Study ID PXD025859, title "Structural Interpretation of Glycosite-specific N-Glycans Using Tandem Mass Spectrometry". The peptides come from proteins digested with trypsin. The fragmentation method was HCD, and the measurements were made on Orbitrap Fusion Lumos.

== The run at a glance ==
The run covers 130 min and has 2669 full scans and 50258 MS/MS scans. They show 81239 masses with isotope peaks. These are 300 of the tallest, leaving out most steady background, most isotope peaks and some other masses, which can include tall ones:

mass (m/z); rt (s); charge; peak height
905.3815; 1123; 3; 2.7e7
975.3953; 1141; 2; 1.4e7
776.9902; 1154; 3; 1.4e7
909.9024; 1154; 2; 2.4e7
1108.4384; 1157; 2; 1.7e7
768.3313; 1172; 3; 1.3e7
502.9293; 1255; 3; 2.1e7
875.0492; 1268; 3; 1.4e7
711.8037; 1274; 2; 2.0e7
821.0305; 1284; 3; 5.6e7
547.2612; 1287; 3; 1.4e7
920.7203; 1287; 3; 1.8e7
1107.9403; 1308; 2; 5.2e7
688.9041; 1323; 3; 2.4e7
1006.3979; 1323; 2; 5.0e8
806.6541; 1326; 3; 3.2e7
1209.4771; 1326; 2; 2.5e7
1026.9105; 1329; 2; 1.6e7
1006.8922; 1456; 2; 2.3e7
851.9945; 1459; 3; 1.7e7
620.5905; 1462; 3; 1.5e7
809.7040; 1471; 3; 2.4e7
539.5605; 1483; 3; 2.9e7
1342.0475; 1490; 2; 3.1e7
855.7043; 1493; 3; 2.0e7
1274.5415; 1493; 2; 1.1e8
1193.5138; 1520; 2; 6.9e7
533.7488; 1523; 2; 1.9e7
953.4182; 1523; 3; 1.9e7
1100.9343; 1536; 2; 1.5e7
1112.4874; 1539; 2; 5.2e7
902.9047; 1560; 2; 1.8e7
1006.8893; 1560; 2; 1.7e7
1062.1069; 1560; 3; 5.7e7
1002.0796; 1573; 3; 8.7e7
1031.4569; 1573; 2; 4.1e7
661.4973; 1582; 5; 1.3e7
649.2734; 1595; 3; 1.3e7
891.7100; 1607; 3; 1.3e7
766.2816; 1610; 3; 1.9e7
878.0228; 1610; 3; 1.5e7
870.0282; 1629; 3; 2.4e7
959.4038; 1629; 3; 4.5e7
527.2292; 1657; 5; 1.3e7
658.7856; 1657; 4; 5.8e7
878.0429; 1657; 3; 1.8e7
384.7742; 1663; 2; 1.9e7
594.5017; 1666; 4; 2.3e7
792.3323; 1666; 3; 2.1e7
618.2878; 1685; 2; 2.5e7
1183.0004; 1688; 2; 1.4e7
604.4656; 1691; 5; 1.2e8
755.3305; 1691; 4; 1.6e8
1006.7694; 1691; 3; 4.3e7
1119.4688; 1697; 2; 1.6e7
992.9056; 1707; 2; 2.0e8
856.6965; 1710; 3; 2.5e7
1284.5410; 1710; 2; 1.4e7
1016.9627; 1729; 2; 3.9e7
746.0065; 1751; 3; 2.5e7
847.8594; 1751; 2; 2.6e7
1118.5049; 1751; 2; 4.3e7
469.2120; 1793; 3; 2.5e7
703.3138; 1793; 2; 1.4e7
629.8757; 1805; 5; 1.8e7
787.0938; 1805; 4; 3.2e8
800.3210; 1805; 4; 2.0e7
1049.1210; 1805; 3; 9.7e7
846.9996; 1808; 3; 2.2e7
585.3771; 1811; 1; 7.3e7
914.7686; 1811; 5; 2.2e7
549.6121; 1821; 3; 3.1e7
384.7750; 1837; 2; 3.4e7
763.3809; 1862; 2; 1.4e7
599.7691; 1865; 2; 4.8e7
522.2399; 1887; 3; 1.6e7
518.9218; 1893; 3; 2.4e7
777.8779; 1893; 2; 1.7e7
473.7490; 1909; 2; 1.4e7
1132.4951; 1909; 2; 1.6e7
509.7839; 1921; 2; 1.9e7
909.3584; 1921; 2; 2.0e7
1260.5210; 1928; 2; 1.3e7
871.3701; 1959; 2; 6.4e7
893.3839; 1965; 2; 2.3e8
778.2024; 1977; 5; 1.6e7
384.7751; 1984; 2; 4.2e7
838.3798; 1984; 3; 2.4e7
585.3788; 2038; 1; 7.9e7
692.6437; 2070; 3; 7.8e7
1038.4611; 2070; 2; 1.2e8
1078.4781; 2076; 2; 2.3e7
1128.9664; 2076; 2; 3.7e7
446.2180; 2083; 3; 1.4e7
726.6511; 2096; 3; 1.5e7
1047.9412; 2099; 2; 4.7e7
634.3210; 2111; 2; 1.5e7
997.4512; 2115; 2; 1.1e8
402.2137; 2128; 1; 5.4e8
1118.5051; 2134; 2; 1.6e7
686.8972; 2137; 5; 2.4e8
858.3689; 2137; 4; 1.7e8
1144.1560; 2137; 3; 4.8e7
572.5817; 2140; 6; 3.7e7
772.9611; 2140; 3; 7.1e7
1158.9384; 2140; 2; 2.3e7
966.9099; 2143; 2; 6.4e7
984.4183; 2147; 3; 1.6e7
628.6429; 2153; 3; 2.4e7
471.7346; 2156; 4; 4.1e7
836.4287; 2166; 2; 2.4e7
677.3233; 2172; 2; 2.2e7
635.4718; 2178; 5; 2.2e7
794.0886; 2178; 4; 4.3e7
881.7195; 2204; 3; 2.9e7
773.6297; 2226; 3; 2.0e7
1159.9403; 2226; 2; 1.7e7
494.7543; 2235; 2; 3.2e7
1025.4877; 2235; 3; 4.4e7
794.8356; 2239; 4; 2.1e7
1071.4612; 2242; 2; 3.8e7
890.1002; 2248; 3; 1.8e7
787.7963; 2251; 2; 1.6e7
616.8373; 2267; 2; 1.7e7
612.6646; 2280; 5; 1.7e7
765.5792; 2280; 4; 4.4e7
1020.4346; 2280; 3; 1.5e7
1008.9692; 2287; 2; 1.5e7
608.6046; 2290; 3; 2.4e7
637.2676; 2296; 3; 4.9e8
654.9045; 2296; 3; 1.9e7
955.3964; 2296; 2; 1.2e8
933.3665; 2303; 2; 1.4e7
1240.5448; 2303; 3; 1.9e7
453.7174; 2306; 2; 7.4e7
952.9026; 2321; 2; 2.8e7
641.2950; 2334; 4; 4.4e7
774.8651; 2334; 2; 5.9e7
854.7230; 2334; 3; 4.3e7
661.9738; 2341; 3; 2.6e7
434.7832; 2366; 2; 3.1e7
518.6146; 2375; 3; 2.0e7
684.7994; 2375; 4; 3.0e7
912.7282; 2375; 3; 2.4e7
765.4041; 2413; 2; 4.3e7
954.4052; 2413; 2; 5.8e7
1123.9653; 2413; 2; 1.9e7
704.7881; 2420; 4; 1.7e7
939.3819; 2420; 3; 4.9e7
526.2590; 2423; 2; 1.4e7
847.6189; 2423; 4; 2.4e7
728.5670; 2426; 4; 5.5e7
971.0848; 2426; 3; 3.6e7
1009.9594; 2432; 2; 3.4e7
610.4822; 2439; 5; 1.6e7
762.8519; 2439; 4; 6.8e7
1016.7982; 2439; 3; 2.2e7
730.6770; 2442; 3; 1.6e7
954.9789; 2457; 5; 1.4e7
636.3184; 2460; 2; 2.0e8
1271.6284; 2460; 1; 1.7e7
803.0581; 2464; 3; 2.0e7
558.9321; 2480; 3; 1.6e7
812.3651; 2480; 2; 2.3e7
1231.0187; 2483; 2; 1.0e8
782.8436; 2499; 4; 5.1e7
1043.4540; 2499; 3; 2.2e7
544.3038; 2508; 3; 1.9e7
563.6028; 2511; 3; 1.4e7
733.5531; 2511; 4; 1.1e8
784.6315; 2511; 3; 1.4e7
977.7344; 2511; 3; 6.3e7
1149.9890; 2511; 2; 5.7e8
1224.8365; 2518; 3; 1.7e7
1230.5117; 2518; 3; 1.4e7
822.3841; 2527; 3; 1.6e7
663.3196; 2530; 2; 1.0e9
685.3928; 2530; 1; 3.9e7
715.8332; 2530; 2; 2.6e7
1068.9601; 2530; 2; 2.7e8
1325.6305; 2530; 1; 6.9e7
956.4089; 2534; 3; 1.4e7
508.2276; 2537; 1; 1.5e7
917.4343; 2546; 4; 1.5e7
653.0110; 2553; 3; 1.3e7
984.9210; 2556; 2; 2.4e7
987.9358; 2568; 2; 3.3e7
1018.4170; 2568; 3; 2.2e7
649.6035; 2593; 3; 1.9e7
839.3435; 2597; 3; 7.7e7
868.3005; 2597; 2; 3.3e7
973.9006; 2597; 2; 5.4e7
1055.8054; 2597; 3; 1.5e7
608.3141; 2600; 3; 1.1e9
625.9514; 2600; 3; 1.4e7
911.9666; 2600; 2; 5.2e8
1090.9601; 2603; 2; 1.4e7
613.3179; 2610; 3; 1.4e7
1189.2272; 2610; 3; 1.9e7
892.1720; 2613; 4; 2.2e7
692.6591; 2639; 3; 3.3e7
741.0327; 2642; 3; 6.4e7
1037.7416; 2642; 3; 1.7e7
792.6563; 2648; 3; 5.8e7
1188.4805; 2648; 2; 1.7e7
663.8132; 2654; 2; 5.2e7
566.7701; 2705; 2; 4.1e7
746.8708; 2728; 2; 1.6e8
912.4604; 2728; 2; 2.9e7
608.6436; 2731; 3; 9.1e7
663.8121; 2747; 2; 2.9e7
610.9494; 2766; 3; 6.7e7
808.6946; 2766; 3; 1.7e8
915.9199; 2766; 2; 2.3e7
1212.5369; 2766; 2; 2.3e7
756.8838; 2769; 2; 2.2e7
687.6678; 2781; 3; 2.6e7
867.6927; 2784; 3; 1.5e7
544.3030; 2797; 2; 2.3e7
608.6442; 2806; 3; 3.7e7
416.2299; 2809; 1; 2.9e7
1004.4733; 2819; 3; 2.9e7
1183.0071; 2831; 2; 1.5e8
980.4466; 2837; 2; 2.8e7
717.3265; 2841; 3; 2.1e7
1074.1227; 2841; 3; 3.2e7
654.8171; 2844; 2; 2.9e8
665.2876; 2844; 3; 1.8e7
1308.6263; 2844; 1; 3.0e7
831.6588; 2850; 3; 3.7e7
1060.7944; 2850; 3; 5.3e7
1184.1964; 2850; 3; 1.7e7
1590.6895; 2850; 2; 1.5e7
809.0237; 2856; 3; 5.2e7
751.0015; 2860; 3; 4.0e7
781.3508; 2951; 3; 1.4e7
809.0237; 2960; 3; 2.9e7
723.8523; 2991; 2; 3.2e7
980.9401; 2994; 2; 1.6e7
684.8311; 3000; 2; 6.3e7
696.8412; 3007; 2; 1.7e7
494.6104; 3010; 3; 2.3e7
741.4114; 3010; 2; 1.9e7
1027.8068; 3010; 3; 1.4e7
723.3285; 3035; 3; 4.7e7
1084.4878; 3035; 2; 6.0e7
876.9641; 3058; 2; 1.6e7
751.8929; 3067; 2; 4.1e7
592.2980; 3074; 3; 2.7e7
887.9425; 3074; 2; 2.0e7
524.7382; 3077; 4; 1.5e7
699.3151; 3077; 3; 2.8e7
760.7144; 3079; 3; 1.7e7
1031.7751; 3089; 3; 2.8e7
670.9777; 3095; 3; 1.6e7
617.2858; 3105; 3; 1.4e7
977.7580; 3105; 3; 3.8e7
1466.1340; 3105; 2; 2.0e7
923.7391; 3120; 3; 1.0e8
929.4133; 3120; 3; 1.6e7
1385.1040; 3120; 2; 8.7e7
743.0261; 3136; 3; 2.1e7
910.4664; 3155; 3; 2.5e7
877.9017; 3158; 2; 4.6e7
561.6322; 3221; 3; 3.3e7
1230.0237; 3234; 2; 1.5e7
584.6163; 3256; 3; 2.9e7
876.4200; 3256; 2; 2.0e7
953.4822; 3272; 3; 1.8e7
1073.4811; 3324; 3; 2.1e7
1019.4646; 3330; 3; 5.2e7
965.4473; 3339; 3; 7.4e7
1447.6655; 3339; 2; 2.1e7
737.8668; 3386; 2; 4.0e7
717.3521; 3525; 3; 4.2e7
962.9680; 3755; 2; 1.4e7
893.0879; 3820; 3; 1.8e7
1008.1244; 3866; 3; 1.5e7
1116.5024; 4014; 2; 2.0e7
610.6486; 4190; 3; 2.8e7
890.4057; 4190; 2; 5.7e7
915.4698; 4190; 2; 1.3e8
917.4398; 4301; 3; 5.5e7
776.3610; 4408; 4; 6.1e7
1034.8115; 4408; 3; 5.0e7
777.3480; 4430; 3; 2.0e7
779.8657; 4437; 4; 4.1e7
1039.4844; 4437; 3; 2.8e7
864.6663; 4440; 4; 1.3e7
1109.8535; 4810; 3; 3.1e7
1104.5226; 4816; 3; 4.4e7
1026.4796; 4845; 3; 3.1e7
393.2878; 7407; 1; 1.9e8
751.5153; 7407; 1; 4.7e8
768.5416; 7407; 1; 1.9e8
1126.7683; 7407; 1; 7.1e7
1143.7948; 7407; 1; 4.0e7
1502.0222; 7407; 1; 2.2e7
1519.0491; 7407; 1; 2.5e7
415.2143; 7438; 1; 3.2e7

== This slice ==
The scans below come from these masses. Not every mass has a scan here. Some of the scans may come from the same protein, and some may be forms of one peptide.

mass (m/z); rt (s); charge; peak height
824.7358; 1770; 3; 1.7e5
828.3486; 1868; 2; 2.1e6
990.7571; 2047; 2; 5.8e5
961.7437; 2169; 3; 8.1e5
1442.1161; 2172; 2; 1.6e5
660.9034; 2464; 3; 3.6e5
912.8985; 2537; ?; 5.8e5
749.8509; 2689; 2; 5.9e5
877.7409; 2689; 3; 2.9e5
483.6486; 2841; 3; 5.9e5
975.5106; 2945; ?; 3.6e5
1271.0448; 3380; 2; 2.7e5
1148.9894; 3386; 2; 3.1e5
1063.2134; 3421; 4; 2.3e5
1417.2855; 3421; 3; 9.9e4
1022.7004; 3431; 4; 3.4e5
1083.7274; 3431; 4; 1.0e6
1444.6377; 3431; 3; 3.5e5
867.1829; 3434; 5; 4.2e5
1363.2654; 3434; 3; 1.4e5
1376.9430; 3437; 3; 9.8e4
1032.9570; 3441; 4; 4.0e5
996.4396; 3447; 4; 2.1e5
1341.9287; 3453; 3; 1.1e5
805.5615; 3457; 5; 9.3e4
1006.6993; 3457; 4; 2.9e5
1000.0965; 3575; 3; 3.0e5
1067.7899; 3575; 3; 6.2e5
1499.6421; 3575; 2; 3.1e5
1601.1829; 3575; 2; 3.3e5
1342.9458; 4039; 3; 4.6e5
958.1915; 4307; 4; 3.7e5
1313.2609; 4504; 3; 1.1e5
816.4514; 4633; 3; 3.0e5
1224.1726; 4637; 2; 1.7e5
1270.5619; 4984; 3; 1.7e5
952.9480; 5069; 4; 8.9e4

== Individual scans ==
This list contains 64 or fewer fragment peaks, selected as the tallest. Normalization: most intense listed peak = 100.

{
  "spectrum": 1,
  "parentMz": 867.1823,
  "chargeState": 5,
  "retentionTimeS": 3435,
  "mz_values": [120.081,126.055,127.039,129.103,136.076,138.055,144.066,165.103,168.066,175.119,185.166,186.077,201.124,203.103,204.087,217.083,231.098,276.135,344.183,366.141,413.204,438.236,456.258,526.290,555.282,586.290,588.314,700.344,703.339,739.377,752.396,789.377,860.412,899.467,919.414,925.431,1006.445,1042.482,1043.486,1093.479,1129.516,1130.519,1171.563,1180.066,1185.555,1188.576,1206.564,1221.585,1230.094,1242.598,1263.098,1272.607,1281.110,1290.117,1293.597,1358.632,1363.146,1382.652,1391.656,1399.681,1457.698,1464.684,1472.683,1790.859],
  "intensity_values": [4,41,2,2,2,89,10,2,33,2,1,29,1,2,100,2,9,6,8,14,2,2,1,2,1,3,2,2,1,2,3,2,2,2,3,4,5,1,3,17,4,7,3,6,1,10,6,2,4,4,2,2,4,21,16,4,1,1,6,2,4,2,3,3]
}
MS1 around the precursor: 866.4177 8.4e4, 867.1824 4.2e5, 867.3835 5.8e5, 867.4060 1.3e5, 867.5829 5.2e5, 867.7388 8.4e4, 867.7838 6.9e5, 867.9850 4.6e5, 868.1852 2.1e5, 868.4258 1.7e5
Hits:
#1 HNFRPGTDFVVEYIDSNHTK with an N-glycan of about 1956 Da, composition not settled (prob. 90%)
Ions assigned: 120.08: imm F, 129.10: y1-H2O, 136.08: imm Y, 138.06: ox HexNAc fragment, 144.07: ox HexNAc fragment, 168.07: ox HexNAc-2H2O, 186.08: ox HexNAc-H2O, 204.09: ox HexNAc, 217.08: internal TD, 366.14: ox HexHexNAc, 555.28: b4, 700.34: b12++, 860.41: Y1+++, 925.43: b8, 1171.56: b10, 1290.12: Y1++, 1363.15: Y1+Fuc++, 1382.65: b12-NH3, 1391.66: Y2++, 1399.68: b12, 1464.68: Y2+Fuc++, 1472.68: Y3++, 1790.86: b15

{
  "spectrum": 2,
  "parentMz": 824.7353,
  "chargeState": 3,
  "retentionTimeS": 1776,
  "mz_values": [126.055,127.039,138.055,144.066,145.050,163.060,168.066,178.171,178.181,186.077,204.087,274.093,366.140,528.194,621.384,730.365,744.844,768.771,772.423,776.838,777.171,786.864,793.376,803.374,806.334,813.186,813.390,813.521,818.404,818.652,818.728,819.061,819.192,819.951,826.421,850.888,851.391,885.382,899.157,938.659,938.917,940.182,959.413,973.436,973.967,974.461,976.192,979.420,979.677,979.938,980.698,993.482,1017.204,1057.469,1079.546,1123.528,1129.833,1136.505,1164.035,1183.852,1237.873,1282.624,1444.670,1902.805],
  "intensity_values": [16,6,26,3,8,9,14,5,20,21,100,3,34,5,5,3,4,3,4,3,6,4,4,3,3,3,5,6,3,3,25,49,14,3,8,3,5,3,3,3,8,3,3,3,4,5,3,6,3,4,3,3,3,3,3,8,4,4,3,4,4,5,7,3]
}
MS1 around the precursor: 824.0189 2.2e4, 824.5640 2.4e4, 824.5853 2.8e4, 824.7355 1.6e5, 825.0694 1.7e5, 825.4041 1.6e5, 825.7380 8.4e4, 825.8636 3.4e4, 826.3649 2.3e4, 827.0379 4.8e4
Hits: no peptide assigned

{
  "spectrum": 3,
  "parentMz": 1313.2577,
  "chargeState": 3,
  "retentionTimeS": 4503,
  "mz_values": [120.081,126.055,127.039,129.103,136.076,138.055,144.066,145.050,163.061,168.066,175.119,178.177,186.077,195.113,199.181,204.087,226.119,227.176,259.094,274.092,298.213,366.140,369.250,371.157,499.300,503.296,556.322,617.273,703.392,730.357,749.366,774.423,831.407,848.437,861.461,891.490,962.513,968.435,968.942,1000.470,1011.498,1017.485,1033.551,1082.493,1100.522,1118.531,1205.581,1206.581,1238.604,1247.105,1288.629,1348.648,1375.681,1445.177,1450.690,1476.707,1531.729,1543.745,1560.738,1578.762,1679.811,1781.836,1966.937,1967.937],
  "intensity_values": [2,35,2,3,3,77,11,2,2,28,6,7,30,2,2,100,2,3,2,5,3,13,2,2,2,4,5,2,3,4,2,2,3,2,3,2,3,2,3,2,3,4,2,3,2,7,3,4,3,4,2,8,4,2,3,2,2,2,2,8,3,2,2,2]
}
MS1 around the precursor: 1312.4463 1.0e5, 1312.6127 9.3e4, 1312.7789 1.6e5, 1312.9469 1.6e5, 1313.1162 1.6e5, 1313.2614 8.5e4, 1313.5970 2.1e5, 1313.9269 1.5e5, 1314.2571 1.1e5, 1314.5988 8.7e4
Hits:
#1 KNNMEITWTPMNATSAFGPNLR with an N-glycan of about 1445 Da, composition not settled (prob. 90%)
Ions assigned: 120.08: imm F, 138.06: ox HexNAc fragment, 144.07: ox HexNAc fragment, 168.07: ox HexNAc-2H2O, 175.12: y1, 186.08: ox HexNAc-H2O, 204.09: ox HexNAc, 226.12: b2-NH3, 366.14: ox HexHexNAc, 499.30: y4, 556.32: y5, 617.27: b5, 703.39: y6, 730.36: b6, 774.42: y7, 831.41: b7, 861.46: y8, 962.51: y9, 1017.49: b8, 1033.55: y10, 1100.52: b9-H2O, 1118.53: b9, 1247.11: Y0++, 1348.65: Y1++, 1375.68: y13

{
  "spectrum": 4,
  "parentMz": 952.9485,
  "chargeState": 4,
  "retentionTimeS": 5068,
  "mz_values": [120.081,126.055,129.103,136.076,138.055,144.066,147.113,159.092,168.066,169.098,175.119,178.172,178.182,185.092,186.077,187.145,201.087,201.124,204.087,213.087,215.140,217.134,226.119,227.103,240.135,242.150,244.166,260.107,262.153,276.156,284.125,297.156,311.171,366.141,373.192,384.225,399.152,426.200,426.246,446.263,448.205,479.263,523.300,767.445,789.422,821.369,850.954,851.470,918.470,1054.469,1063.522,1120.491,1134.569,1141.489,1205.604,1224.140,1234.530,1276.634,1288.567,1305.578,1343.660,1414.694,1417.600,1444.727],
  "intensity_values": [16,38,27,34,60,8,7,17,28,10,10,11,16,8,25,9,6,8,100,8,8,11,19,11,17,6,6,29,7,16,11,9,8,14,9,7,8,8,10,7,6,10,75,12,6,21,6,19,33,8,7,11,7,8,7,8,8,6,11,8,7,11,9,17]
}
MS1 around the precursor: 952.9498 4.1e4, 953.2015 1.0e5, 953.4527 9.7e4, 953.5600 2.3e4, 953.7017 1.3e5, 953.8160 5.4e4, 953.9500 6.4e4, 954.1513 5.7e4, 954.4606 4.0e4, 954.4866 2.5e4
Hits: unknown

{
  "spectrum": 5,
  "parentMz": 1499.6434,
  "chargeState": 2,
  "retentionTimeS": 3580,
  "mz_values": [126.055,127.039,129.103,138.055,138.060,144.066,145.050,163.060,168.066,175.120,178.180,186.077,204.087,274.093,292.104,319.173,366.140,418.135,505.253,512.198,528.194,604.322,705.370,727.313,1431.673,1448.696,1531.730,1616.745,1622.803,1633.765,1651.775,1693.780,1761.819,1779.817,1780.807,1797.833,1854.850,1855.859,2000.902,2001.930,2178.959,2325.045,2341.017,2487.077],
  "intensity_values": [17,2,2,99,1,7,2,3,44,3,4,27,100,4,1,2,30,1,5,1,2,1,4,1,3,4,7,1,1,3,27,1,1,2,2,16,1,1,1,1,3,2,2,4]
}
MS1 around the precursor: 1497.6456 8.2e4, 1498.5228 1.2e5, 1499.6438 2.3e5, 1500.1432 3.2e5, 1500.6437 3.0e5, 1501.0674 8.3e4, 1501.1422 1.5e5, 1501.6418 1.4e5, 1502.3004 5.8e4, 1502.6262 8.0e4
Hits:
#1 ETWNNVTVWGSR carrying about 1550 Da of N-glycan of unsettled composition (prob. 90%)
Ions assigned: 138.06: ox HexNAc fragment, 144.07: ox HexNAc fragment, 168.07: ox HexNAc-2H2O, 175.12: y1, 186.08: ox HexNAc-H2O, 204.09: ox HexNAc, 319.17: y3, 366.14: ox HexHexNAc, 505.25: y4, 512.20: ox HexHexNAcFuc, 528.19: ox Hex2HexNAc, 604.32: y5, 705.37: y6, 727.31: b6-NH3, 1448.70: Y0, 1651.78: Y1, 1797.83: Y1+Fuc, 1854.85: Y2, 1855.86: Y2 iso1, 2000.90: Y2+Fuc, 2178.96: Y4, 2341.02: Y5

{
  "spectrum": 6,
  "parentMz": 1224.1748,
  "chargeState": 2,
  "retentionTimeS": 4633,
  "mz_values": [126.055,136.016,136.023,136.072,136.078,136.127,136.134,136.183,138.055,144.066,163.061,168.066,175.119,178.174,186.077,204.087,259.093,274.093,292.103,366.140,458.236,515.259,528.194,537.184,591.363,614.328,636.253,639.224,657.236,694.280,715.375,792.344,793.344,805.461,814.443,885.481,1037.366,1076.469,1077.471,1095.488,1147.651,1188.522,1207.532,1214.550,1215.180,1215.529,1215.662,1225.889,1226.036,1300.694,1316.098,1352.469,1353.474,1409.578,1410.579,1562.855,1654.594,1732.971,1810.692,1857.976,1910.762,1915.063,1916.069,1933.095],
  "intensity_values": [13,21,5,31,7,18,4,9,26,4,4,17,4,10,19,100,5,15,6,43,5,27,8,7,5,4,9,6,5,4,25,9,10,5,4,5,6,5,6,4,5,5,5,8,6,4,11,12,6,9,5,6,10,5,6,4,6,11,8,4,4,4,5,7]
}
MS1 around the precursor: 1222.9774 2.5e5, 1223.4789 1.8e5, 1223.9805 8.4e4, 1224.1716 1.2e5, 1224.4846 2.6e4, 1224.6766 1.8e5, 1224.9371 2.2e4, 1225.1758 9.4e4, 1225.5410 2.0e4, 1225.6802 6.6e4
Hits:
#1 AVLAHVDVQTLSSQLAVTVGPGER (prob. 90%)
Ions assigned: 175.12: y1, 458.24: y4, 515.26: y5, 591.36: b6, 614.33: y6, 715.38: y7, 805.46: b8, 814.44: y8, 885.48: y9, 1147.65: b11, 1215.66: precursor-NH3++, 1300.69: y13, 1562.86: b15, 1732.97: b17, 1915.06: b19-H2O, 1916.07: b19-NH3, 1933.10: b19

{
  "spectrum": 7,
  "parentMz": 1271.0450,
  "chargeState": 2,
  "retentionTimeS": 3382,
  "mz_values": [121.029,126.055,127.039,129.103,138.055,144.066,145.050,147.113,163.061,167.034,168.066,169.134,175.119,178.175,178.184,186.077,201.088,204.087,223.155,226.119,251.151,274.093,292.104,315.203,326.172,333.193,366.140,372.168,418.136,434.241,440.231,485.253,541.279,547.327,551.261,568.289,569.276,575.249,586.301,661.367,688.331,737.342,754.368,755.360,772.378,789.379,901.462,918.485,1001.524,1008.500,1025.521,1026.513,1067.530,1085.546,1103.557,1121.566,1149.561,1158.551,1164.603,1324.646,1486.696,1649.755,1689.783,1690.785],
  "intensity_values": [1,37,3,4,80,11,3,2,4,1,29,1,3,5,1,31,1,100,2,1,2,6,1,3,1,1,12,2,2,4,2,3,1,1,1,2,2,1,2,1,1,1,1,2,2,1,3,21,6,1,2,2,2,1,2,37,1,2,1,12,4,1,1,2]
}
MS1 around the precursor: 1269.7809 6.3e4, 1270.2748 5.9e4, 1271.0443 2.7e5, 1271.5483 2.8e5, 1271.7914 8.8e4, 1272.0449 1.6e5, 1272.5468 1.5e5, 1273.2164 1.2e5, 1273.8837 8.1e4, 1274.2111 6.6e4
Hits:
#1 WANITWK carrying about 1623 Da of N-glycan of unsettled composition (prob. 90%)
Ions assigned: 129.10: y1-H2O, 138.06: ox HexNAc fragment, 144.07: ox HexNAc fragment, 147.11: y1, 168.07: ox HexNAc-2H2O, 186.08: ox HexNAc-H2O, 204.09: ox HexNAc, 333.19: y2, 366.14: ox HexHexNAc, 372.17: b3, 434.24: y3, 485.25: b4, 547.33: y4, 568.29: b5-H2O, 569.28: b5-NH3, 586.30: b5, 661.37: y5, 754.37: b6-H2O, 755.36: b6-NH3, 772.38: b6, 918.49: Y0, 1121.57: Y1, 1324.65: Y2, 1486.70: Y3

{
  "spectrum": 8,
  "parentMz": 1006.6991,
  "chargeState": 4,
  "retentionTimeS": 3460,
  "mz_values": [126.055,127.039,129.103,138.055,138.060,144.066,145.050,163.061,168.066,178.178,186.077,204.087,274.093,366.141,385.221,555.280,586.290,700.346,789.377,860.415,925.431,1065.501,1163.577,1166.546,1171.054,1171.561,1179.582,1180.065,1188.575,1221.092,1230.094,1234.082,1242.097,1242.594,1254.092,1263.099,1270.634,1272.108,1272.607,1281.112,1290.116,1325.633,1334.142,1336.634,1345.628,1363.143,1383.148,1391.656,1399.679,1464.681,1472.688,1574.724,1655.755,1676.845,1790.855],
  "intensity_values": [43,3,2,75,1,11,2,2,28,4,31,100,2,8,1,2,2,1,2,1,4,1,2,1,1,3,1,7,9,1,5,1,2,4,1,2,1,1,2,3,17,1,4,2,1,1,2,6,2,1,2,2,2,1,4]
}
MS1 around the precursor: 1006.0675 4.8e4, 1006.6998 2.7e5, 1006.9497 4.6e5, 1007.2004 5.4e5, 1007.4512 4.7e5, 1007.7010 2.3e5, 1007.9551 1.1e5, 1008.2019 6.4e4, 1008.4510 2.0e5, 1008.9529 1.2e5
Hits:
#1 HNFRPGTDFVVEYIDSN[Glycan:HexNAc5Hex3Fuc1]HTK (prob. 90%)
Ions assigned: 129.10: y1-H2O, 138.06: ox HexNAc fragment, 144.07: ox HexNAc fragment, 168.07: ox HexNAc-2H2O, 186.08: ox HexNAc-H2O, 204.09: ox HexNAc, 366.14: ox HexHexNAc, 385.22: y3, 555.28: b4, 586.29: y5, 700.35: b12++, 860.42: Y1+++, 925.43: b8, 1171.56: b10, 1270.63: b11, 1290.12: Y1++, 1363.14: Y1+Fuc++, 1391.66: Y2++, 1399.68: b12, 1464.68: Y2+Fuc++, 1472.69: Y3++, 1790.86: b15

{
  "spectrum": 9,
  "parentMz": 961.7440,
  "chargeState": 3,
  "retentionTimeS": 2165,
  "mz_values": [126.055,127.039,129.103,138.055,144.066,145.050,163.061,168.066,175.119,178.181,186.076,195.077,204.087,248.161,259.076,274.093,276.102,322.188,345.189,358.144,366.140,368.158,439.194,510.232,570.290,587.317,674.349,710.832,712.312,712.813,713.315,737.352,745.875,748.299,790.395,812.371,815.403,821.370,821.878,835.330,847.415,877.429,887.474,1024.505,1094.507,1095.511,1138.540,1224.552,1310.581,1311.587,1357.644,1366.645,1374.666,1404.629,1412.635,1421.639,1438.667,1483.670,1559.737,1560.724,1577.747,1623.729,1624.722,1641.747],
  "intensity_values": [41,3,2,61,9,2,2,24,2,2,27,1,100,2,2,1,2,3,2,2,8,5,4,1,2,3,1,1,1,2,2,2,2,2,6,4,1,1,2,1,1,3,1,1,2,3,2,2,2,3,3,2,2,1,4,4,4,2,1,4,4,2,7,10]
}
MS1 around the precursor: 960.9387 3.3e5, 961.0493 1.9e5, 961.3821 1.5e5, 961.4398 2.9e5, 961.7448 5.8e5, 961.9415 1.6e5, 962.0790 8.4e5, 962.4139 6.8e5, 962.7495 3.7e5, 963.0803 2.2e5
Hits:
#1 QM[Oxidation]VENFSPNQTK plus an N-glycan near 1445 Da; its composition is open (prob. 90%)
Ions assigned: 129.10: y1-H2O, 138.06: ox HexNAc fragment, 144.07: ox HexNAc fragment, 168.07: ox HexNAc-2H2O, 186.08: ox HexNAc-H2O, 204.09: ox HexNAc, 248.16: y2, 259.08: b2-NH3, 276.10: b2, 358.14: b3-NH3, 366.14: ox HexHexNAc, 570.29: y5-NH3, 587.32: y5, 674.35: y6, 748.30: b6-NH3, 821.37: Y1++, 821.88: Y1++ iso1, 835.33: b7-NH3, 1438.67: Y0, 1641.75: Y1

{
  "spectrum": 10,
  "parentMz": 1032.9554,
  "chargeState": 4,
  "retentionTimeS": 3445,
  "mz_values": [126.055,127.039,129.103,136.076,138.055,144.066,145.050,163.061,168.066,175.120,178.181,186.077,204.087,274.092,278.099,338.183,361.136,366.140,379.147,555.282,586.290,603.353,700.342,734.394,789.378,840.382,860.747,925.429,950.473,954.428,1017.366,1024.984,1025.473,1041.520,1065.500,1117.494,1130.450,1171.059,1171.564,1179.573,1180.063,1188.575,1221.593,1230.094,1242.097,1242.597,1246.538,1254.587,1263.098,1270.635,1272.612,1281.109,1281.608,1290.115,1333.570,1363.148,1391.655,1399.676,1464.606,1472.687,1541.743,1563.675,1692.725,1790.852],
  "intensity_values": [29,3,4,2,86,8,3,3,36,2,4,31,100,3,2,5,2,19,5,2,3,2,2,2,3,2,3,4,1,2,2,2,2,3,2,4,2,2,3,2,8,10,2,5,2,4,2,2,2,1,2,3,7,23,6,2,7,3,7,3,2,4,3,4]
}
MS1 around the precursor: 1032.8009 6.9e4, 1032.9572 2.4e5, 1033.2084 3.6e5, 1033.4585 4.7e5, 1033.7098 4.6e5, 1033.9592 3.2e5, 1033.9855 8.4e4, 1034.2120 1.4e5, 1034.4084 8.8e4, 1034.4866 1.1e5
Hits:
#1 HNFRPGTDFVVEYIDSNHTK plus an N-glycan near 1753 Da; its composition is open (prob. 90%)
Ions assigned: 129.10: y1-H2O, 136.08: imm Y, 138.06: ox HexNAc fragment, 144.07: ox HexNAc fragment, 168.07: ox HexNAc-2H2O, 186.08: ox HexNAc-H2O, 204.09: ox HexNAc, 366.14: ox HexHexNAc, 555.28: b4, 586.29: y5, 700.34: b12++, 925.43: b8, 1171.56: b10, 1270.64: b11, 1290.12: Y1++, 1363.15: Y1+Fuc++, 1391.66: Y2++, 1399.68: b12, 1472.69: Y3++, 1790.85: b15

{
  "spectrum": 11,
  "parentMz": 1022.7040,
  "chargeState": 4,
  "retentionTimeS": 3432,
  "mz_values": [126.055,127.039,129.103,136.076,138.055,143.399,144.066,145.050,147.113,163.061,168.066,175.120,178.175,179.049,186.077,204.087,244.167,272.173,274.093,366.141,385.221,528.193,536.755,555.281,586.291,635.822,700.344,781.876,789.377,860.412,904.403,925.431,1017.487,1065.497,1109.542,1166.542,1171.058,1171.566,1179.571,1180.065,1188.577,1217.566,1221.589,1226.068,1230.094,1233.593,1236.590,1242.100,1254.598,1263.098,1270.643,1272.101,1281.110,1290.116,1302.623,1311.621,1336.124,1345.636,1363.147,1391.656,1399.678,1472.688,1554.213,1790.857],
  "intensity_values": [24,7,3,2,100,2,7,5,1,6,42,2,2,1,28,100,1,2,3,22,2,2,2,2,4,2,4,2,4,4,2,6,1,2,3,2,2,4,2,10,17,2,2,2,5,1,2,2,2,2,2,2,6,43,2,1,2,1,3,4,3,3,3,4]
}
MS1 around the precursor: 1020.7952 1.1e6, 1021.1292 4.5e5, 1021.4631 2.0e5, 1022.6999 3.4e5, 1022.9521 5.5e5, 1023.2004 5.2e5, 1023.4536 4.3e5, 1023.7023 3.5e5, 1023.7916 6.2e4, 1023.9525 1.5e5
Hits:
#1 HNFRPGTDFVVEYIDSNHTK carrying about 1712 Da of N-glycan of unsettled composition (prob. 90%)
Ions assigned: 129.10: y1-H2O, 136.08: imm Y, 138.06: ox HexNAc fragment, 144.07: ox HexNAc fragment, 147.11: y1, 168.07: ox HexNAc-2H2O, 186.08: ox HexNAc-H2O, 204.09: ox HexNAc, 366.14: ox HexHexNAc, 385.22: y3, 528.19: ox Hex2HexNAc, 536.76: b9++, 555.28: b4, 586.29: y5, 635.82: b11++, 700.34: b12++, 781.88: b13++, 860.41: Y1+++, 925.43: b8, 1171.57: b10, 1270.64: b11, 1290.12: Y1++, 1363.15: Y1+Fuc++, 1391.66: Y2++, 1399.68: b12, 1472.69: Y3++, 1790.86: b15

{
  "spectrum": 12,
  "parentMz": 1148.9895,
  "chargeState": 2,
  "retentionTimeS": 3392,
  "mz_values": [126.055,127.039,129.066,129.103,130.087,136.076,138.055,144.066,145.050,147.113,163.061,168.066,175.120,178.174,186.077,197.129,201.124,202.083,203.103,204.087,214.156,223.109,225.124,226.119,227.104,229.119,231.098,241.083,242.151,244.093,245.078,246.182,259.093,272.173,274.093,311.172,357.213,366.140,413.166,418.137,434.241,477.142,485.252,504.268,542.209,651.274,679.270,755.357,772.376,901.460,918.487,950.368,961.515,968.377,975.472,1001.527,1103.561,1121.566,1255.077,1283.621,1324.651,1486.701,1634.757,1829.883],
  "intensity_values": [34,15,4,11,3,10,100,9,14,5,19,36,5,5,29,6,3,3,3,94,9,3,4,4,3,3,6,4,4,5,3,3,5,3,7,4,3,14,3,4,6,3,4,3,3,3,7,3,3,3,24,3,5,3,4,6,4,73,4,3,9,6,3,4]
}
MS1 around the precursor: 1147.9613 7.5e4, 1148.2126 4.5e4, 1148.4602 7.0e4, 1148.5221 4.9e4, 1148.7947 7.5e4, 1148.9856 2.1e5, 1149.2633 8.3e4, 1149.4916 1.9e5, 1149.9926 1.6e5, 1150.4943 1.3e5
Hits:
#1 WANITWK carrying about 1378 Da of N-glycan of unsettled composition (prob. 90%)
Ions assigned: 129.10: y1-H2O, 130.09: y1-NH3, 138.06: ox HexNAc fragment, 144.07: ox HexNAc fragment, 147.11: y1, 168.07: ox HexNAc-2H2O, 186.08: ox HexNAc-H2O, 204.09: ox HexNAc, 366.14: ox HexHexNAc, 434.24: y3, 485.25: b4, 755.36: b6-NH3, 772.38: b6, 918.49: Y0, 1121.57: Y1, 1324.65: Y2, 1486.70: Y3

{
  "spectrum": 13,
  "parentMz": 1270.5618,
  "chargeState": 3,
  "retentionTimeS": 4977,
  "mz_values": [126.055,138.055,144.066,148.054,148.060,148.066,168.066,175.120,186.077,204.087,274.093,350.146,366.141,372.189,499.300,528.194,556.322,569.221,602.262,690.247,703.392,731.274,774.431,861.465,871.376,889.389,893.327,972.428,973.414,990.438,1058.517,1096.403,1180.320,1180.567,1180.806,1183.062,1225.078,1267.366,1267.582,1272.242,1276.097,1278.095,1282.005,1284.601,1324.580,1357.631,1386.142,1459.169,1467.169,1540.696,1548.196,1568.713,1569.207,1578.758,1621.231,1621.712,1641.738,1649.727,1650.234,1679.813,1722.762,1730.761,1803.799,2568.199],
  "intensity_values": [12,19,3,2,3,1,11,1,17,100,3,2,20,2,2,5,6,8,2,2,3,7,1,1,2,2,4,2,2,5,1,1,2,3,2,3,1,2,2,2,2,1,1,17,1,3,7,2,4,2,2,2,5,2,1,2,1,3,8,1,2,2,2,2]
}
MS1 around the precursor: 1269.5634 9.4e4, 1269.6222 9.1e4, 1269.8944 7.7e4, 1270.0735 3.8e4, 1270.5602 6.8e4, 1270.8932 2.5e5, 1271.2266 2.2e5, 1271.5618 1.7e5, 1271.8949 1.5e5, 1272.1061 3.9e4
Hits:
#1 NNMEITWTPMNATSAFGPNLR carrying about 1445 Da of N-glycan of unsettled composition (prob. 90%)
Ions assigned: 138.06: ox HexNAc fragment, 144.07: ox HexNAc fragment, 168.07: ox HexNAc-2H2O, 175.12: y1, 186.08: ox HexNAc-H2O, 204.09: ox HexNAc, 366.14: ox HexHexNAc, 499.30: y4, 528.19: ox Hex2HexNAc, 556.32: y5, 602.26: b5, 703.39: y6, 774.43: y7, 861.47: y8, 871.38: b7-H2O, 889.39: b7, 972.43: b8-H2O, 973.41: b8-NH3, 990.44: b8, 1183.06: Y0++, 1284.60: Y1++, 1357.63: Y1+Fuc++, 1386.14: Y2++, 1459.17: Y2+Fuc++, 1467.17: Y3++, 1548.20: Y4++, 2568.20: Y1

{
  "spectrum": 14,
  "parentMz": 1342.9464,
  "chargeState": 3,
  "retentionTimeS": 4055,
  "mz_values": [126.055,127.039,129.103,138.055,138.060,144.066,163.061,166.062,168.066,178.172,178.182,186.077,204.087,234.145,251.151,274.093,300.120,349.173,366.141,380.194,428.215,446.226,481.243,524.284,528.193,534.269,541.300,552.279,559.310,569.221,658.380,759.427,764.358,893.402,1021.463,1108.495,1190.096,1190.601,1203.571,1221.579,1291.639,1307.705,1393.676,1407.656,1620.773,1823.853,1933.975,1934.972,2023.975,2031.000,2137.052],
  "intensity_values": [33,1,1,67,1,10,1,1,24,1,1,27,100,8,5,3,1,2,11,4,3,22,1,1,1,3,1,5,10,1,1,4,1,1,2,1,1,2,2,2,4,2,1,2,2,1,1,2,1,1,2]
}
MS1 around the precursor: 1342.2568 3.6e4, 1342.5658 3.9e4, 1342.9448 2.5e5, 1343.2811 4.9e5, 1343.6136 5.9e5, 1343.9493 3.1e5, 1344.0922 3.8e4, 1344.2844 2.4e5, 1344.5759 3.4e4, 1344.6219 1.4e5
Hits: none found

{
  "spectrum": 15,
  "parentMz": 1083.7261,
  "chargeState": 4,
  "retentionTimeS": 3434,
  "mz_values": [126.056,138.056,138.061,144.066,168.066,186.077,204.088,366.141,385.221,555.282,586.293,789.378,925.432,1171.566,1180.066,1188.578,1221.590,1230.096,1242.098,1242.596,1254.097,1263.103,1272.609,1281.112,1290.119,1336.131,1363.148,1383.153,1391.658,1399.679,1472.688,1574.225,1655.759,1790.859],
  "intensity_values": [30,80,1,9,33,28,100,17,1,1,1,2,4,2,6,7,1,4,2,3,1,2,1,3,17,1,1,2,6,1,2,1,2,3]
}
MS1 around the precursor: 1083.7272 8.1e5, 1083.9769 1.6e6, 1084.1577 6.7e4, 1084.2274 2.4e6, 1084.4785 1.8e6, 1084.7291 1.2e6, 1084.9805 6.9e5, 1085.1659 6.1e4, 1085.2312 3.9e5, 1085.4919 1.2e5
Hits:
#1 HNFRPGTDFVVEYIDSNHTK with an N-glycan of about 1956 Da, composition not settled (prob. 90%)
Ions assigned: 138.06: ox HexNAc fragment, 144.07: ox HexNAc fragment, 168.07: ox HexNAc-2H2O, 186.08: ox HexNAc-H2O, 204.09: ox HexNAc, 366.14: ox HexHexNAc, 385.22: y3, 555.28: b4, 586.29: y5, 925.43: b8, 1171.57: b10, 1188.58: Y0++, 1290.12: Y1++, 1363.15: Y1+Fuc++, 1391.66: Y2++, 1399.68: b12, 1472.69: Y3++, 1790.86: b15

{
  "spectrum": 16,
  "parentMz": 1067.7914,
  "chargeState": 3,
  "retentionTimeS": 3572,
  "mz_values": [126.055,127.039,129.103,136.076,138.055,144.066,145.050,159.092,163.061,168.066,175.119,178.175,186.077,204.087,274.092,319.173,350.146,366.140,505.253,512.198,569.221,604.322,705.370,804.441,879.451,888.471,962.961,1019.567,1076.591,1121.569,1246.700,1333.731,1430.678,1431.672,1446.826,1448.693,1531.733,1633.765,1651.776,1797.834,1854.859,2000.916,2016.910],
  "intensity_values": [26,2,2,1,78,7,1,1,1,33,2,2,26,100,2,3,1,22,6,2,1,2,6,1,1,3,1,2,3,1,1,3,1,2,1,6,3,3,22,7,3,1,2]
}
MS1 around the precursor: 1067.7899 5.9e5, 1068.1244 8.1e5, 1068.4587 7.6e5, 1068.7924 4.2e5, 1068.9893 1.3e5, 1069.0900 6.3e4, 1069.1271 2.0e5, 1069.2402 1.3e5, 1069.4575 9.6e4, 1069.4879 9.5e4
Hits:
#1 ETWNNVTVWGSR plus an N-glycan near 1753 Da; its composition is open (prob. 90%)
Ions assigned: 138.06: ox HexNAc fragment, 144.07: ox HexNAc fragment, 159.09: imm W, 168.07: ox HexNAc-2H2O, 175.12: y1, 186.08: ox HexNAc-H2O, 204.09: ox HexNAc, 319.17: y3, 366.14: ox HexHexNAc, 505.25: y4, 512.20: ox HexHexNAcFuc, 604.32: y5, 705.37: y6, 804.44: y7, 1448.69: Y0, 1651.78: Y1, 1797.83: Y1+Fuc, 1854.86: Y2, 2000.92: Y2+Fuc, 2016.91: Y3

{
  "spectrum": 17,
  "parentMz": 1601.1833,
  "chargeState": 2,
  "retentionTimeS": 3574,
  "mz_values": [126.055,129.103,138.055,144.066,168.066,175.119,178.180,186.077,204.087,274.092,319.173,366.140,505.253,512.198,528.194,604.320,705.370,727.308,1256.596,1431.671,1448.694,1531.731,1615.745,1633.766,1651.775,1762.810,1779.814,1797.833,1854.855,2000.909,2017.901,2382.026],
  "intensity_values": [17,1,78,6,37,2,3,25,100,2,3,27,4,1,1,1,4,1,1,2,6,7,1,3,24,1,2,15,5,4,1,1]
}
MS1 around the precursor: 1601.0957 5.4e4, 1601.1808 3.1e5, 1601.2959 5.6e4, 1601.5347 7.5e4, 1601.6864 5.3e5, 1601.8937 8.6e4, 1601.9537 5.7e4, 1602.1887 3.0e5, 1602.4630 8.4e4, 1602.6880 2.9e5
Hits:
#1 ETWNNVTVWGSR plus an N-glycan near 1753 Da; its composition is open (prob. 90%)
Ions assigned: 138.06: ox HexNAc fragment, 144.07: ox HexNAc fragment, 168.07: ox HexNAc-2H2O, 175.12: y1, 186.08: ox HexNAc-H2O, 204.09: ox HexNAc, 319.17: y3, 366.14: ox HexHexNAc, 505.25: y4, 512.20: ox HexHexNAcFuc, 528.19: ox Hex2HexNAc, 604.32: y5, 705.37: y6, 727.31: b6-NH3, 1448.69: Y0, 1651.78: Y1, 1797.83: Y1+Fuc, 1854.86: Y2, 2000.91: Y2+Fuc

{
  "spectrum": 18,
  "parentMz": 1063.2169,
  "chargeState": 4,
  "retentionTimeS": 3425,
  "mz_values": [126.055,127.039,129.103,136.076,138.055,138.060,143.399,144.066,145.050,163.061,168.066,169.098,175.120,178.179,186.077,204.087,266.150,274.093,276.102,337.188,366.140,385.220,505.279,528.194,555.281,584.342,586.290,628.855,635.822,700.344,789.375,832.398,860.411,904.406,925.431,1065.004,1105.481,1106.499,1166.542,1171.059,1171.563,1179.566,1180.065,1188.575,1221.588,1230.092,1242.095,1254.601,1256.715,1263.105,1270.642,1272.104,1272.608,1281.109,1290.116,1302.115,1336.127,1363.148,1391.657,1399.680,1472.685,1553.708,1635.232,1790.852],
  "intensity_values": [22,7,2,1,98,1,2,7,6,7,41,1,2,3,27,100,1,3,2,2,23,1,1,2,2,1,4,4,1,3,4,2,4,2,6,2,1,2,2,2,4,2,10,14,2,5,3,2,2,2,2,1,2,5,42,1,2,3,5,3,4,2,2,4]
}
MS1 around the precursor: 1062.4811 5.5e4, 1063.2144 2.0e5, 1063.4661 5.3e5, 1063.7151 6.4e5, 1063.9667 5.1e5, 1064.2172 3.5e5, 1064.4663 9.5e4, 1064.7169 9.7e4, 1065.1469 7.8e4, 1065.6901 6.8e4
Hits:
#1 HNFRPGTDFVVEYIDSNHTK with an N-glycan of about 1874 Da, composition not settled (prob. 90%)
Ions assigned: 129.10: y1-H2O, 136.08: imm Y, 138.06: ox HexNAc fragment, 144.07: ox HexNAc fragment, 168.07: ox HexNAc-2H2O, 186.08: ox HexNAc-H2O, 204.09: ox HexNAc, 366.14: ox HexHexNAc, 385.22: y3, 528.19: ox Hex2HexNAc, 555.28: b4, 586.29: y5, 635.82: b11++, 700.34: b12++, 860.41: Y1+++, 925.43: b8, 1065.00: b18++, 1171.56: b10, 1270.64: b11, 1290.12: Y1++, 1363.15: Y1+Fuc++, 1391.66: Y2++, 1399.68: b12, 1472.69: Y3++, 1553.71: Y4++, 1790.85: b15

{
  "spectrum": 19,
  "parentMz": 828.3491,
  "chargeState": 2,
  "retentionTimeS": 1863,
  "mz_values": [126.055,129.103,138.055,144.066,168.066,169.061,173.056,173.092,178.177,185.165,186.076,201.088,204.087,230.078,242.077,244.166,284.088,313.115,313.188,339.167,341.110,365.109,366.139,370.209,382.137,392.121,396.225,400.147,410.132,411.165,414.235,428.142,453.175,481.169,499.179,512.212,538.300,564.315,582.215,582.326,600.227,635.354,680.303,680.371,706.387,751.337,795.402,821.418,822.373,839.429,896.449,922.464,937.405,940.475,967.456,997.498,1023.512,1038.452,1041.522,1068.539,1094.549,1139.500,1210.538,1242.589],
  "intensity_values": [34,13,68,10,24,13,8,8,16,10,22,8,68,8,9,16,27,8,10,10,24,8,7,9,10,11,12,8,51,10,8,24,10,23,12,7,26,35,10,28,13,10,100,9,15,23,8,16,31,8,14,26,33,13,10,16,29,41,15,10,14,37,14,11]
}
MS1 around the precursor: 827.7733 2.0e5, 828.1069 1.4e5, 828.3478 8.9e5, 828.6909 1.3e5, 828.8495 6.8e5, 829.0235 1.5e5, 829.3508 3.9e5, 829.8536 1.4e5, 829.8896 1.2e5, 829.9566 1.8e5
Hits:
#1 EGDGSATTDAAPATS[Phospho]PK (prob. 98%)
Ions assigned: 129.10: y1-H2O, 169.06: b2-H2O, 173.06: internal GD, 173.09: internal AT, 230.08: internal GDG, 244.17: y2, 284.09: b3-H2O, 313.19: y3-H3PO4, 341.11: b4-H2O, 411.17: y3, 414.24: y4-H3PO4, 428.14: b5-H2O, 499.18: b6-H2O, 512.21: y4, 582.33: y6-H3PO4, 600.23: b7-H2O, 680.30: y6, 751.34: y7, 822.37: y8, 839.43: y9-H3PO4, 937.41: y9, 940.48: y10-H3PO4, 1038.45: y10, 1041.52: y11-H3PO4, 1139.50: y11, 1210.54: y12

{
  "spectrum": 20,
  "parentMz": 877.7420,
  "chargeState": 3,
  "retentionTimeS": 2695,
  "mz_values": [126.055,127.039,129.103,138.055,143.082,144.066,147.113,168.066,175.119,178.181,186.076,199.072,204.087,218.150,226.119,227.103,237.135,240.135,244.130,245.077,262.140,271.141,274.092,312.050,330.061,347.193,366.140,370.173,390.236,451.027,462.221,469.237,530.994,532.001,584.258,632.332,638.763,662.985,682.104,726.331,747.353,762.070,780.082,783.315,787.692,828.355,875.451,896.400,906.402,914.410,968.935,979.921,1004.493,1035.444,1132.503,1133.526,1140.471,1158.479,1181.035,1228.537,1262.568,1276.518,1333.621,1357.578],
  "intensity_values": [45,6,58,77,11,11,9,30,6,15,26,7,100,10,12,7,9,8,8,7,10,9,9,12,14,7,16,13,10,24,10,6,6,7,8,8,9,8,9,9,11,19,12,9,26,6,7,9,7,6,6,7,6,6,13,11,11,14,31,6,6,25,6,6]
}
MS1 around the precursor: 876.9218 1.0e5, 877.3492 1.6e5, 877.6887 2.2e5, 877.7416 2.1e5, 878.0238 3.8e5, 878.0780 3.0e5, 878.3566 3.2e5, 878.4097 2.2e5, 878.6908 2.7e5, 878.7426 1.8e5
Hits:
#1 AAQPPTETAESSQAEEEKDAVDEAK (prob. 99%)
Ions assigned: 129.10: y1-H2O, 143.08: b2, 147.11: y1, 218.15: y2, 271.14: b3, 347.19: y3, 462.22: y4, 632.33: y6, 747.35: y7, 787.69: y22+++, 875.45: y8, 968.94: y18++, 1004.49: y9, 1132.50: y21++, 1133.53: y10, 1181.04: y22++, 1262.57: y11, 1333.62: y12

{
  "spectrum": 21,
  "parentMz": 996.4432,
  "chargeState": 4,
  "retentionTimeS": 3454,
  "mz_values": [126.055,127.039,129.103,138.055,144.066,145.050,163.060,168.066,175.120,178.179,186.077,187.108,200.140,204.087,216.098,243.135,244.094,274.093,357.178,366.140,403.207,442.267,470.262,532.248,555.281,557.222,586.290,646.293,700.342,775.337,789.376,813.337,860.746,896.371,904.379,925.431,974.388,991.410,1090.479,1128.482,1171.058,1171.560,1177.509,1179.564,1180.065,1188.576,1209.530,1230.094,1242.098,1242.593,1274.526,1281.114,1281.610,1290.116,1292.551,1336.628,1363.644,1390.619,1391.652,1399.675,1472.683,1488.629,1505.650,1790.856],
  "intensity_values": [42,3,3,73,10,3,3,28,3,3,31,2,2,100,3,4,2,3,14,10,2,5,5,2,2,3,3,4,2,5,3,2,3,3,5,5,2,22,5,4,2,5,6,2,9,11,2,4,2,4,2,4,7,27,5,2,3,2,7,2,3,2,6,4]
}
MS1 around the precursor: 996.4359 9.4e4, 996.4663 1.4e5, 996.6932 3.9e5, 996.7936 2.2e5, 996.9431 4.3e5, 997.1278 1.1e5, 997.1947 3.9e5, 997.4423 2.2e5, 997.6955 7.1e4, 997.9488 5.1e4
Hits:
#1 HNFRPGTDFVVEYIDSN[Glycan:HexNAc4Hex4Fuc1]HTK (prob. 90%)
Ions assigned: 129.10: y1-H2O, 138.06: ox HexNAc fragment, 144.07: ox HexNAc fragment, 168.07: ox HexNAc-2H2O, 186.08: ox HexNAc-H2O, 204.09: ox HexNAc, 366.14: ox HexHexNAc, 555.28: b4, 586.29: y5, 700.34: b12++, 925.43: b8, 1171.56: b10, 1290.12: Y1++, 1391.65: Y2++, 1399.68: b12, 1472.68: Y3++, 1790.86: b15

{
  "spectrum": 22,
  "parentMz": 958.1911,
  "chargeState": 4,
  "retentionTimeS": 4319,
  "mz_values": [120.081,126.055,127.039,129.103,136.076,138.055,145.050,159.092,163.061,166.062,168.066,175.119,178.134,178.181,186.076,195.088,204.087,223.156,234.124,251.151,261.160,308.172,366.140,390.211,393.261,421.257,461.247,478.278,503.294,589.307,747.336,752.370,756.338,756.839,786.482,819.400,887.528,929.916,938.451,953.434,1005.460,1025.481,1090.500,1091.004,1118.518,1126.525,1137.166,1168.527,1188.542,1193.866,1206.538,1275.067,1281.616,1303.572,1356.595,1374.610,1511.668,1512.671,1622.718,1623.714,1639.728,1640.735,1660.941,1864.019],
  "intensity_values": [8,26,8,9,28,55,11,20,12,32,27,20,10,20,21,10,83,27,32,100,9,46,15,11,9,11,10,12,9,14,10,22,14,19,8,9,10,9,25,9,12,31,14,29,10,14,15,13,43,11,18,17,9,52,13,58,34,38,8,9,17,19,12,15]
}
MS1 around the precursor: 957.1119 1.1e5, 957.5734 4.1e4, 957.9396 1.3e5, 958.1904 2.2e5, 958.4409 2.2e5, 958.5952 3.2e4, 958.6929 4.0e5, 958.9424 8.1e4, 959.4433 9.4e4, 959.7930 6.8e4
Hits:
#1 LHGLGPEDEGIYHC[Carbamidomethyl]APSAWVQHADYSWYQAGSAR as its M+1 isotope (prob. 15%)
#2 LHGLGPEDEGIYHC[Carbamidomethyl]APSAWVQ[Deamidated]HADYSWYQAGSAR (prob. 15%)
Ions assigned (first sequence): 136.08: imm Y, 159.09: imm W, 175.12: y1, 195.09: internal HG, 223.16: a2, 251.15: b2, 308.17: b3, 390.21: y4, 393.26: a4, 421.26: b4, 461.25: y5, 478.28: b5, 589.31: y6, 747.34: y13-H2O++, 752.37: y7, 756.34: y13++, 756.84: y13++ iso1, 819.40: b8, 938.45: y8, 953.43: precursor-H2O++++, 1005.46: b10, 1025.48: y9, 1090.50: y19++, 1091.00: y19++ iso1, 1188.54: y10, 1281.62: b12, 1303.57: y11, 1356.60: y12-H2O, 1374.61: y12, 1511.67: y13, 1512.67: y13 iso1, 1639.73: y14, 1640.74: y14 iso1

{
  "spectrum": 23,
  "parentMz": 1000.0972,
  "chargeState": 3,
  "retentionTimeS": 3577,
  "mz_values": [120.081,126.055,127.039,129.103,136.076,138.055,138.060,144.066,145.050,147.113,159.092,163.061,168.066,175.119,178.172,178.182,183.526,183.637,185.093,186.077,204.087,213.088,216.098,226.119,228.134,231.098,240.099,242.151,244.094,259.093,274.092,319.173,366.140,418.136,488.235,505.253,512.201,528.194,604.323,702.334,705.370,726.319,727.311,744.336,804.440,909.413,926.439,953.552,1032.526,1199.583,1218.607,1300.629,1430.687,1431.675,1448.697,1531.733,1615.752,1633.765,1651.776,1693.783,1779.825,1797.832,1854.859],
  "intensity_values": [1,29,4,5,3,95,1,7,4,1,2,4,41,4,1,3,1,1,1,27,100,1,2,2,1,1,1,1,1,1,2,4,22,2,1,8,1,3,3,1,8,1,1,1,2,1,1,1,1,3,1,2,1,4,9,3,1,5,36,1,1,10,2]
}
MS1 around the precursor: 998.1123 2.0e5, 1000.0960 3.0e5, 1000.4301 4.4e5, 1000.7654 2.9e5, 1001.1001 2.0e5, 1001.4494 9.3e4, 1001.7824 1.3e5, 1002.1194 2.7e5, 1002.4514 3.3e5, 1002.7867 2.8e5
Hits:
#1 ETWNNVTVWGSR, glycosylated (about 1550 Da of glycan, composition uncertain) (prob. 90%)
Ions assigned: 138.06: ox HexNAc fragment, 144.07: ox HexNAc fragment, 159.09: imm W, 168.07: ox HexNAc-2H2O, 175.12: y1, 186.08: ox HexNAc-H2O, 204.09: ox HexNAc, 213.09: b2-H2O, 231.10: b2, 319.17: y3, 366.14: ox HexHexNAc, 505.25: y4, 512.20: ox HexHexNAcFuc, 528.19: ox Hex2HexNAc, 604.32: y5, 705.37: y6, 726.32: b6-H2O, 727.31: b6-NH3, 744.34: b6, 804.44: y7, 926.44: b8-H2O, 1032.53: y9, 1218.61: y10, 1448.70: Y0, 1651.78: Y1, 1797.83: Y1+Fuc, 1854.86: Y2

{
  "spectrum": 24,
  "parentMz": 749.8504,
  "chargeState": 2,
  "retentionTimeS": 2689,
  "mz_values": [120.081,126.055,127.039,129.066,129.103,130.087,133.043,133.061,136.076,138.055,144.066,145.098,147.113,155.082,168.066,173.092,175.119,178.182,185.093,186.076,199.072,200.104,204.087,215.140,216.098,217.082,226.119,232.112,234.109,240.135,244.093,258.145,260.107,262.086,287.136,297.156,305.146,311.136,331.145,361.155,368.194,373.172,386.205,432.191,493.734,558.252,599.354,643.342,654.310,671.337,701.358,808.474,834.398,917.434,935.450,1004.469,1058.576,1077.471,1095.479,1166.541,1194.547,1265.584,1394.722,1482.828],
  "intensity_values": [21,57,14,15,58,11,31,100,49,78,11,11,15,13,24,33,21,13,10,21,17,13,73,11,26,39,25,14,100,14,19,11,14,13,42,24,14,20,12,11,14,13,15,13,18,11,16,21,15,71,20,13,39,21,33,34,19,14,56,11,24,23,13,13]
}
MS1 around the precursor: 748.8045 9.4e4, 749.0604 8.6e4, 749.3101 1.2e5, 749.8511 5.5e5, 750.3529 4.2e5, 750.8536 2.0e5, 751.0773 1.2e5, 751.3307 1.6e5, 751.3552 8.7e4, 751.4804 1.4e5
Hits:
#1 KEDQGIYTC[Carbamidomethyl]VATN (prob. 99%)
Ions assigned: 133.04: imm C(cam), 133.06: y1, 136.08: imm Y, 145.10: internal AT-CO, 155.08: internal AT-H2O, 173.09: internal AT, 216.10: y2-H2O, 217.08: y2-NH3, 232.11: internal C[Carbamidomethyl]V-CO, 234.11: y2, 240.14: b2-H2O, 244.09: internal DQ, 258.15: b2, 260.11: internal C[Carbamidomethyl]V, 262.09: internal TC[Carbamidomethyl], 287.14: y3-H2O, 305.15: y3, 331.15: internal C[Carbamidomethyl]VA, 361.16: internal TC[Carbamidomethyl]V, 373.17: b3, 386.21: y4-H2O, 432.19: internal TC[Carbamidomethyl]VA, 558.25: b5, 643.34: a6, 654.31: b6-NH3, 671.34: b6, 834.40: b7, 917.43: b8-H2O, 935.45: b8, 1077.47: b9-H2O, 1095.48: b9, 1194.55: b10, 1265.58: b11

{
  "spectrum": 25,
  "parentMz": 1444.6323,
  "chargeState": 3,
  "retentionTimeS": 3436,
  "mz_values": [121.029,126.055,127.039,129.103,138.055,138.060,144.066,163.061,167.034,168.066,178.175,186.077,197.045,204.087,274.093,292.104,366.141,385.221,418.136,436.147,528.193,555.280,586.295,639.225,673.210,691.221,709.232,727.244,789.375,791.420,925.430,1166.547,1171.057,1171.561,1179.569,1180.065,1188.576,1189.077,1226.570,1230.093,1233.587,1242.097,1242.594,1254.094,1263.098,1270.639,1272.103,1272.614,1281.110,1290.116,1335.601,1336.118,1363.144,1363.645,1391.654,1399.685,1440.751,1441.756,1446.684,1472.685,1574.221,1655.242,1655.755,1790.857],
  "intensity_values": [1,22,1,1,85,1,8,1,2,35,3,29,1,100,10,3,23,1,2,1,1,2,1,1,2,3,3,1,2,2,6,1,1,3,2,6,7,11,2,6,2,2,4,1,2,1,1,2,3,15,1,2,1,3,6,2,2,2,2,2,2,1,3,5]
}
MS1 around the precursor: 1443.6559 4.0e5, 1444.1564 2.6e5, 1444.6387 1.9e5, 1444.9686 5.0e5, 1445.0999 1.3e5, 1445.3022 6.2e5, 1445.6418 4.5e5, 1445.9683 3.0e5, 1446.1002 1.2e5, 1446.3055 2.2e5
Hits:
#1 HNFRPGTDFVVEYIDSNHTK, glycosylated (about 1956 Da of glycan, composition uncertain) (prob. 90%)
Ions assigned: 129.10: y1-H2O, 138.06: ox HexNAc fragment, 144.07: ox HexNAc fragment, 168.07: ox HexNAc-2H2O, 186.08: ox HexNAc-H2O, 204.09: ox HexNAc, 366.14: ox HexHexNAc, 385.22: y3, 528.19: ox Hex2HexNAc, 555.28: b4, 586.30: y5, 925.43: b8, 1171.56: b10, 1270.64: b11, 1290.12: Y1++, 1363.14: Y1+Fuc++, 1363.65: Y1+Fuc++ iso1, 1391.65: Y2++, 1399.69: b12, 1472.69: Y3++, 1790.86: b15

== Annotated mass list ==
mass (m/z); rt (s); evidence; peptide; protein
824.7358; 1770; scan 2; unknown; -
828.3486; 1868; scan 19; EGDGSATTDAAPATS[Phospho]PK; Gap43
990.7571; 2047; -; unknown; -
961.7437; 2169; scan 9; QM[Oxidation]VENFSPNQTK plus an N-glycan near 1445 Da; its composition is open; Nfasc
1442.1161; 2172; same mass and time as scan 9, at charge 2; QM[Oxidation]VENFSPNQTK with an N-glycan of about 1445 Da, composition not settled; Nfasc
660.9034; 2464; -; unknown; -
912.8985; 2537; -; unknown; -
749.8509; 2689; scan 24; KEDQGIYTC[Carbamidomethyl]VATN; Nfasc
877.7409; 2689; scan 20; AAQPPTETAESSQAEEEKDAVDEAK; Gap43
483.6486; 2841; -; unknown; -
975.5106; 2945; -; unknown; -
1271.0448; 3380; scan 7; WANITWK with an N-glycan of about 1623 Da, composition not settled; Nfasc
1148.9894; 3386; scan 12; WANITWK with an N-glycan of about 1378 Da, composition not settled; Nfasc
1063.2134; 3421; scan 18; HNFRPGTDFVVEYIDSNHTK carrying about 1874 Da of N-glycan of unsettled composition; Nfasc
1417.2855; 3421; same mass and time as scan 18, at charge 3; HNFRPGTDFVVEYIDSNHTK plus an N-glycan near 1874 Da; its composition is open; Nfasc
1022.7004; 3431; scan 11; HNFRPGTDFVVEYIDSNHTK, glycosylated (about 1712 Da of glycan, composition uncertain); Nfasc
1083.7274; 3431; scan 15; HNFRPGTDFVVEYIDSNHTK, glycosylated (about 1956 Da of glycan, composition uncertain); Nfasc
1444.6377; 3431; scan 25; HNFRPGTDFVVEYIDSNHTK, glycosylated (about 1956 Da of glycan, composition uncertain); Nfasc
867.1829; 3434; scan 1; HNFRPGTDFVVEYIDSNHTK, glycosylated (about 1956 Da of glycan, composition uncertain); Nfasc
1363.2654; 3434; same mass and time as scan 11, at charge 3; HNFRPGTDFVVEYIDSNHTK with an N-glycan of about 1712 Da, composition not settled; Nfasc
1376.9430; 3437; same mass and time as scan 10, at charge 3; HNFRPGTDFVVEYIDSNHTK with an N-glycan of about 1753 Da, composition not settled; Nfasc
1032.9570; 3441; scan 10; HNFRPGTDFVVEYIDSNHTK, glycosylated (about 1753 Da of glycan, composition uncertain); Nfasc
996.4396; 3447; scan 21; HNFRPGTDFVVEYIDSN[Glycan:HexNAc4Hex4Fuc1]HTK; Nfasc
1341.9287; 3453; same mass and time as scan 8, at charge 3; HNFRPGTDFVVEYIDSN[Glycan:HexNAc5Hex3Fuc1]HTK; Nfasc
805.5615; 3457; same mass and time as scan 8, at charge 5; HNFRPGTDFVVEYIDSN[Glycan:HexNAc5Hex3Fuc1]HTK; Nfasc
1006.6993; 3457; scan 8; HNFRPGTDFVVEYIDSN[Glycan:HexNAc5Hex3Fuc1]HTK; Nfasc
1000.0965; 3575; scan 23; ETWNNVTVWGSR, glycosylated (about 1550 Da of glycan, composition uncertain); Nfasc
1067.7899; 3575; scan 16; ETWNNVTVWGSR carrying about 1753 Da of N-glycan of unsettled composition; Nfasc
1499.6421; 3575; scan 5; ETWNNVTVWGSR with an N-glycan of about 1550 Da, composition not settled; Nfasc
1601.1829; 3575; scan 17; ETWNNVTVWGSR plus an N-glycan near 1753 Da; its composition is open; Nfasc
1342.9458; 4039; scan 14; unknown; -
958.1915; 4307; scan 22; LHGLGPEDEGIYHC[Carbamidomethyl]APSAWVQHADYSWYQAGSAR as its M+1 isotope (only a guess); Igsf8, if the peptide is right
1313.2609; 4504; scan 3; KNNMEITWTPMNATSAFGPNLR plus an N-glycan near 1445 Da; its composition is open; Nfasc
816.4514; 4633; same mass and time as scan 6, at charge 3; AVLAHVDVQTLSSQLAVTVGPGER; Igsf8
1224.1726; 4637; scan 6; AVLAHVDVQTLSSQLAVTVGPGER; Igsf8
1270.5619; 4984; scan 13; NNMEITWTPMNATSAFGPNLR carrying about 1445 Da of N-glycan of unsettled composition; Nfasc
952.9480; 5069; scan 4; unknown; -

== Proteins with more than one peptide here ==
- Scans 1, 3, 5, 7, 8, 9, 10, 11, 12, 13, 15, 16, 17, 18, 21, 23, 24 and 25: 7 peptides of Neurofascin (Nfasc, Q810U3). These scans cover residues 493-505, 741-762, 774-785, 873-884 and 1024-1050 of its 1240 residues.
- Scans 19 and 20: 2 peptides of Neuromodulin (Gap43, P06837). These scans cover residues 82-98 and 182-206 of its 227 residues.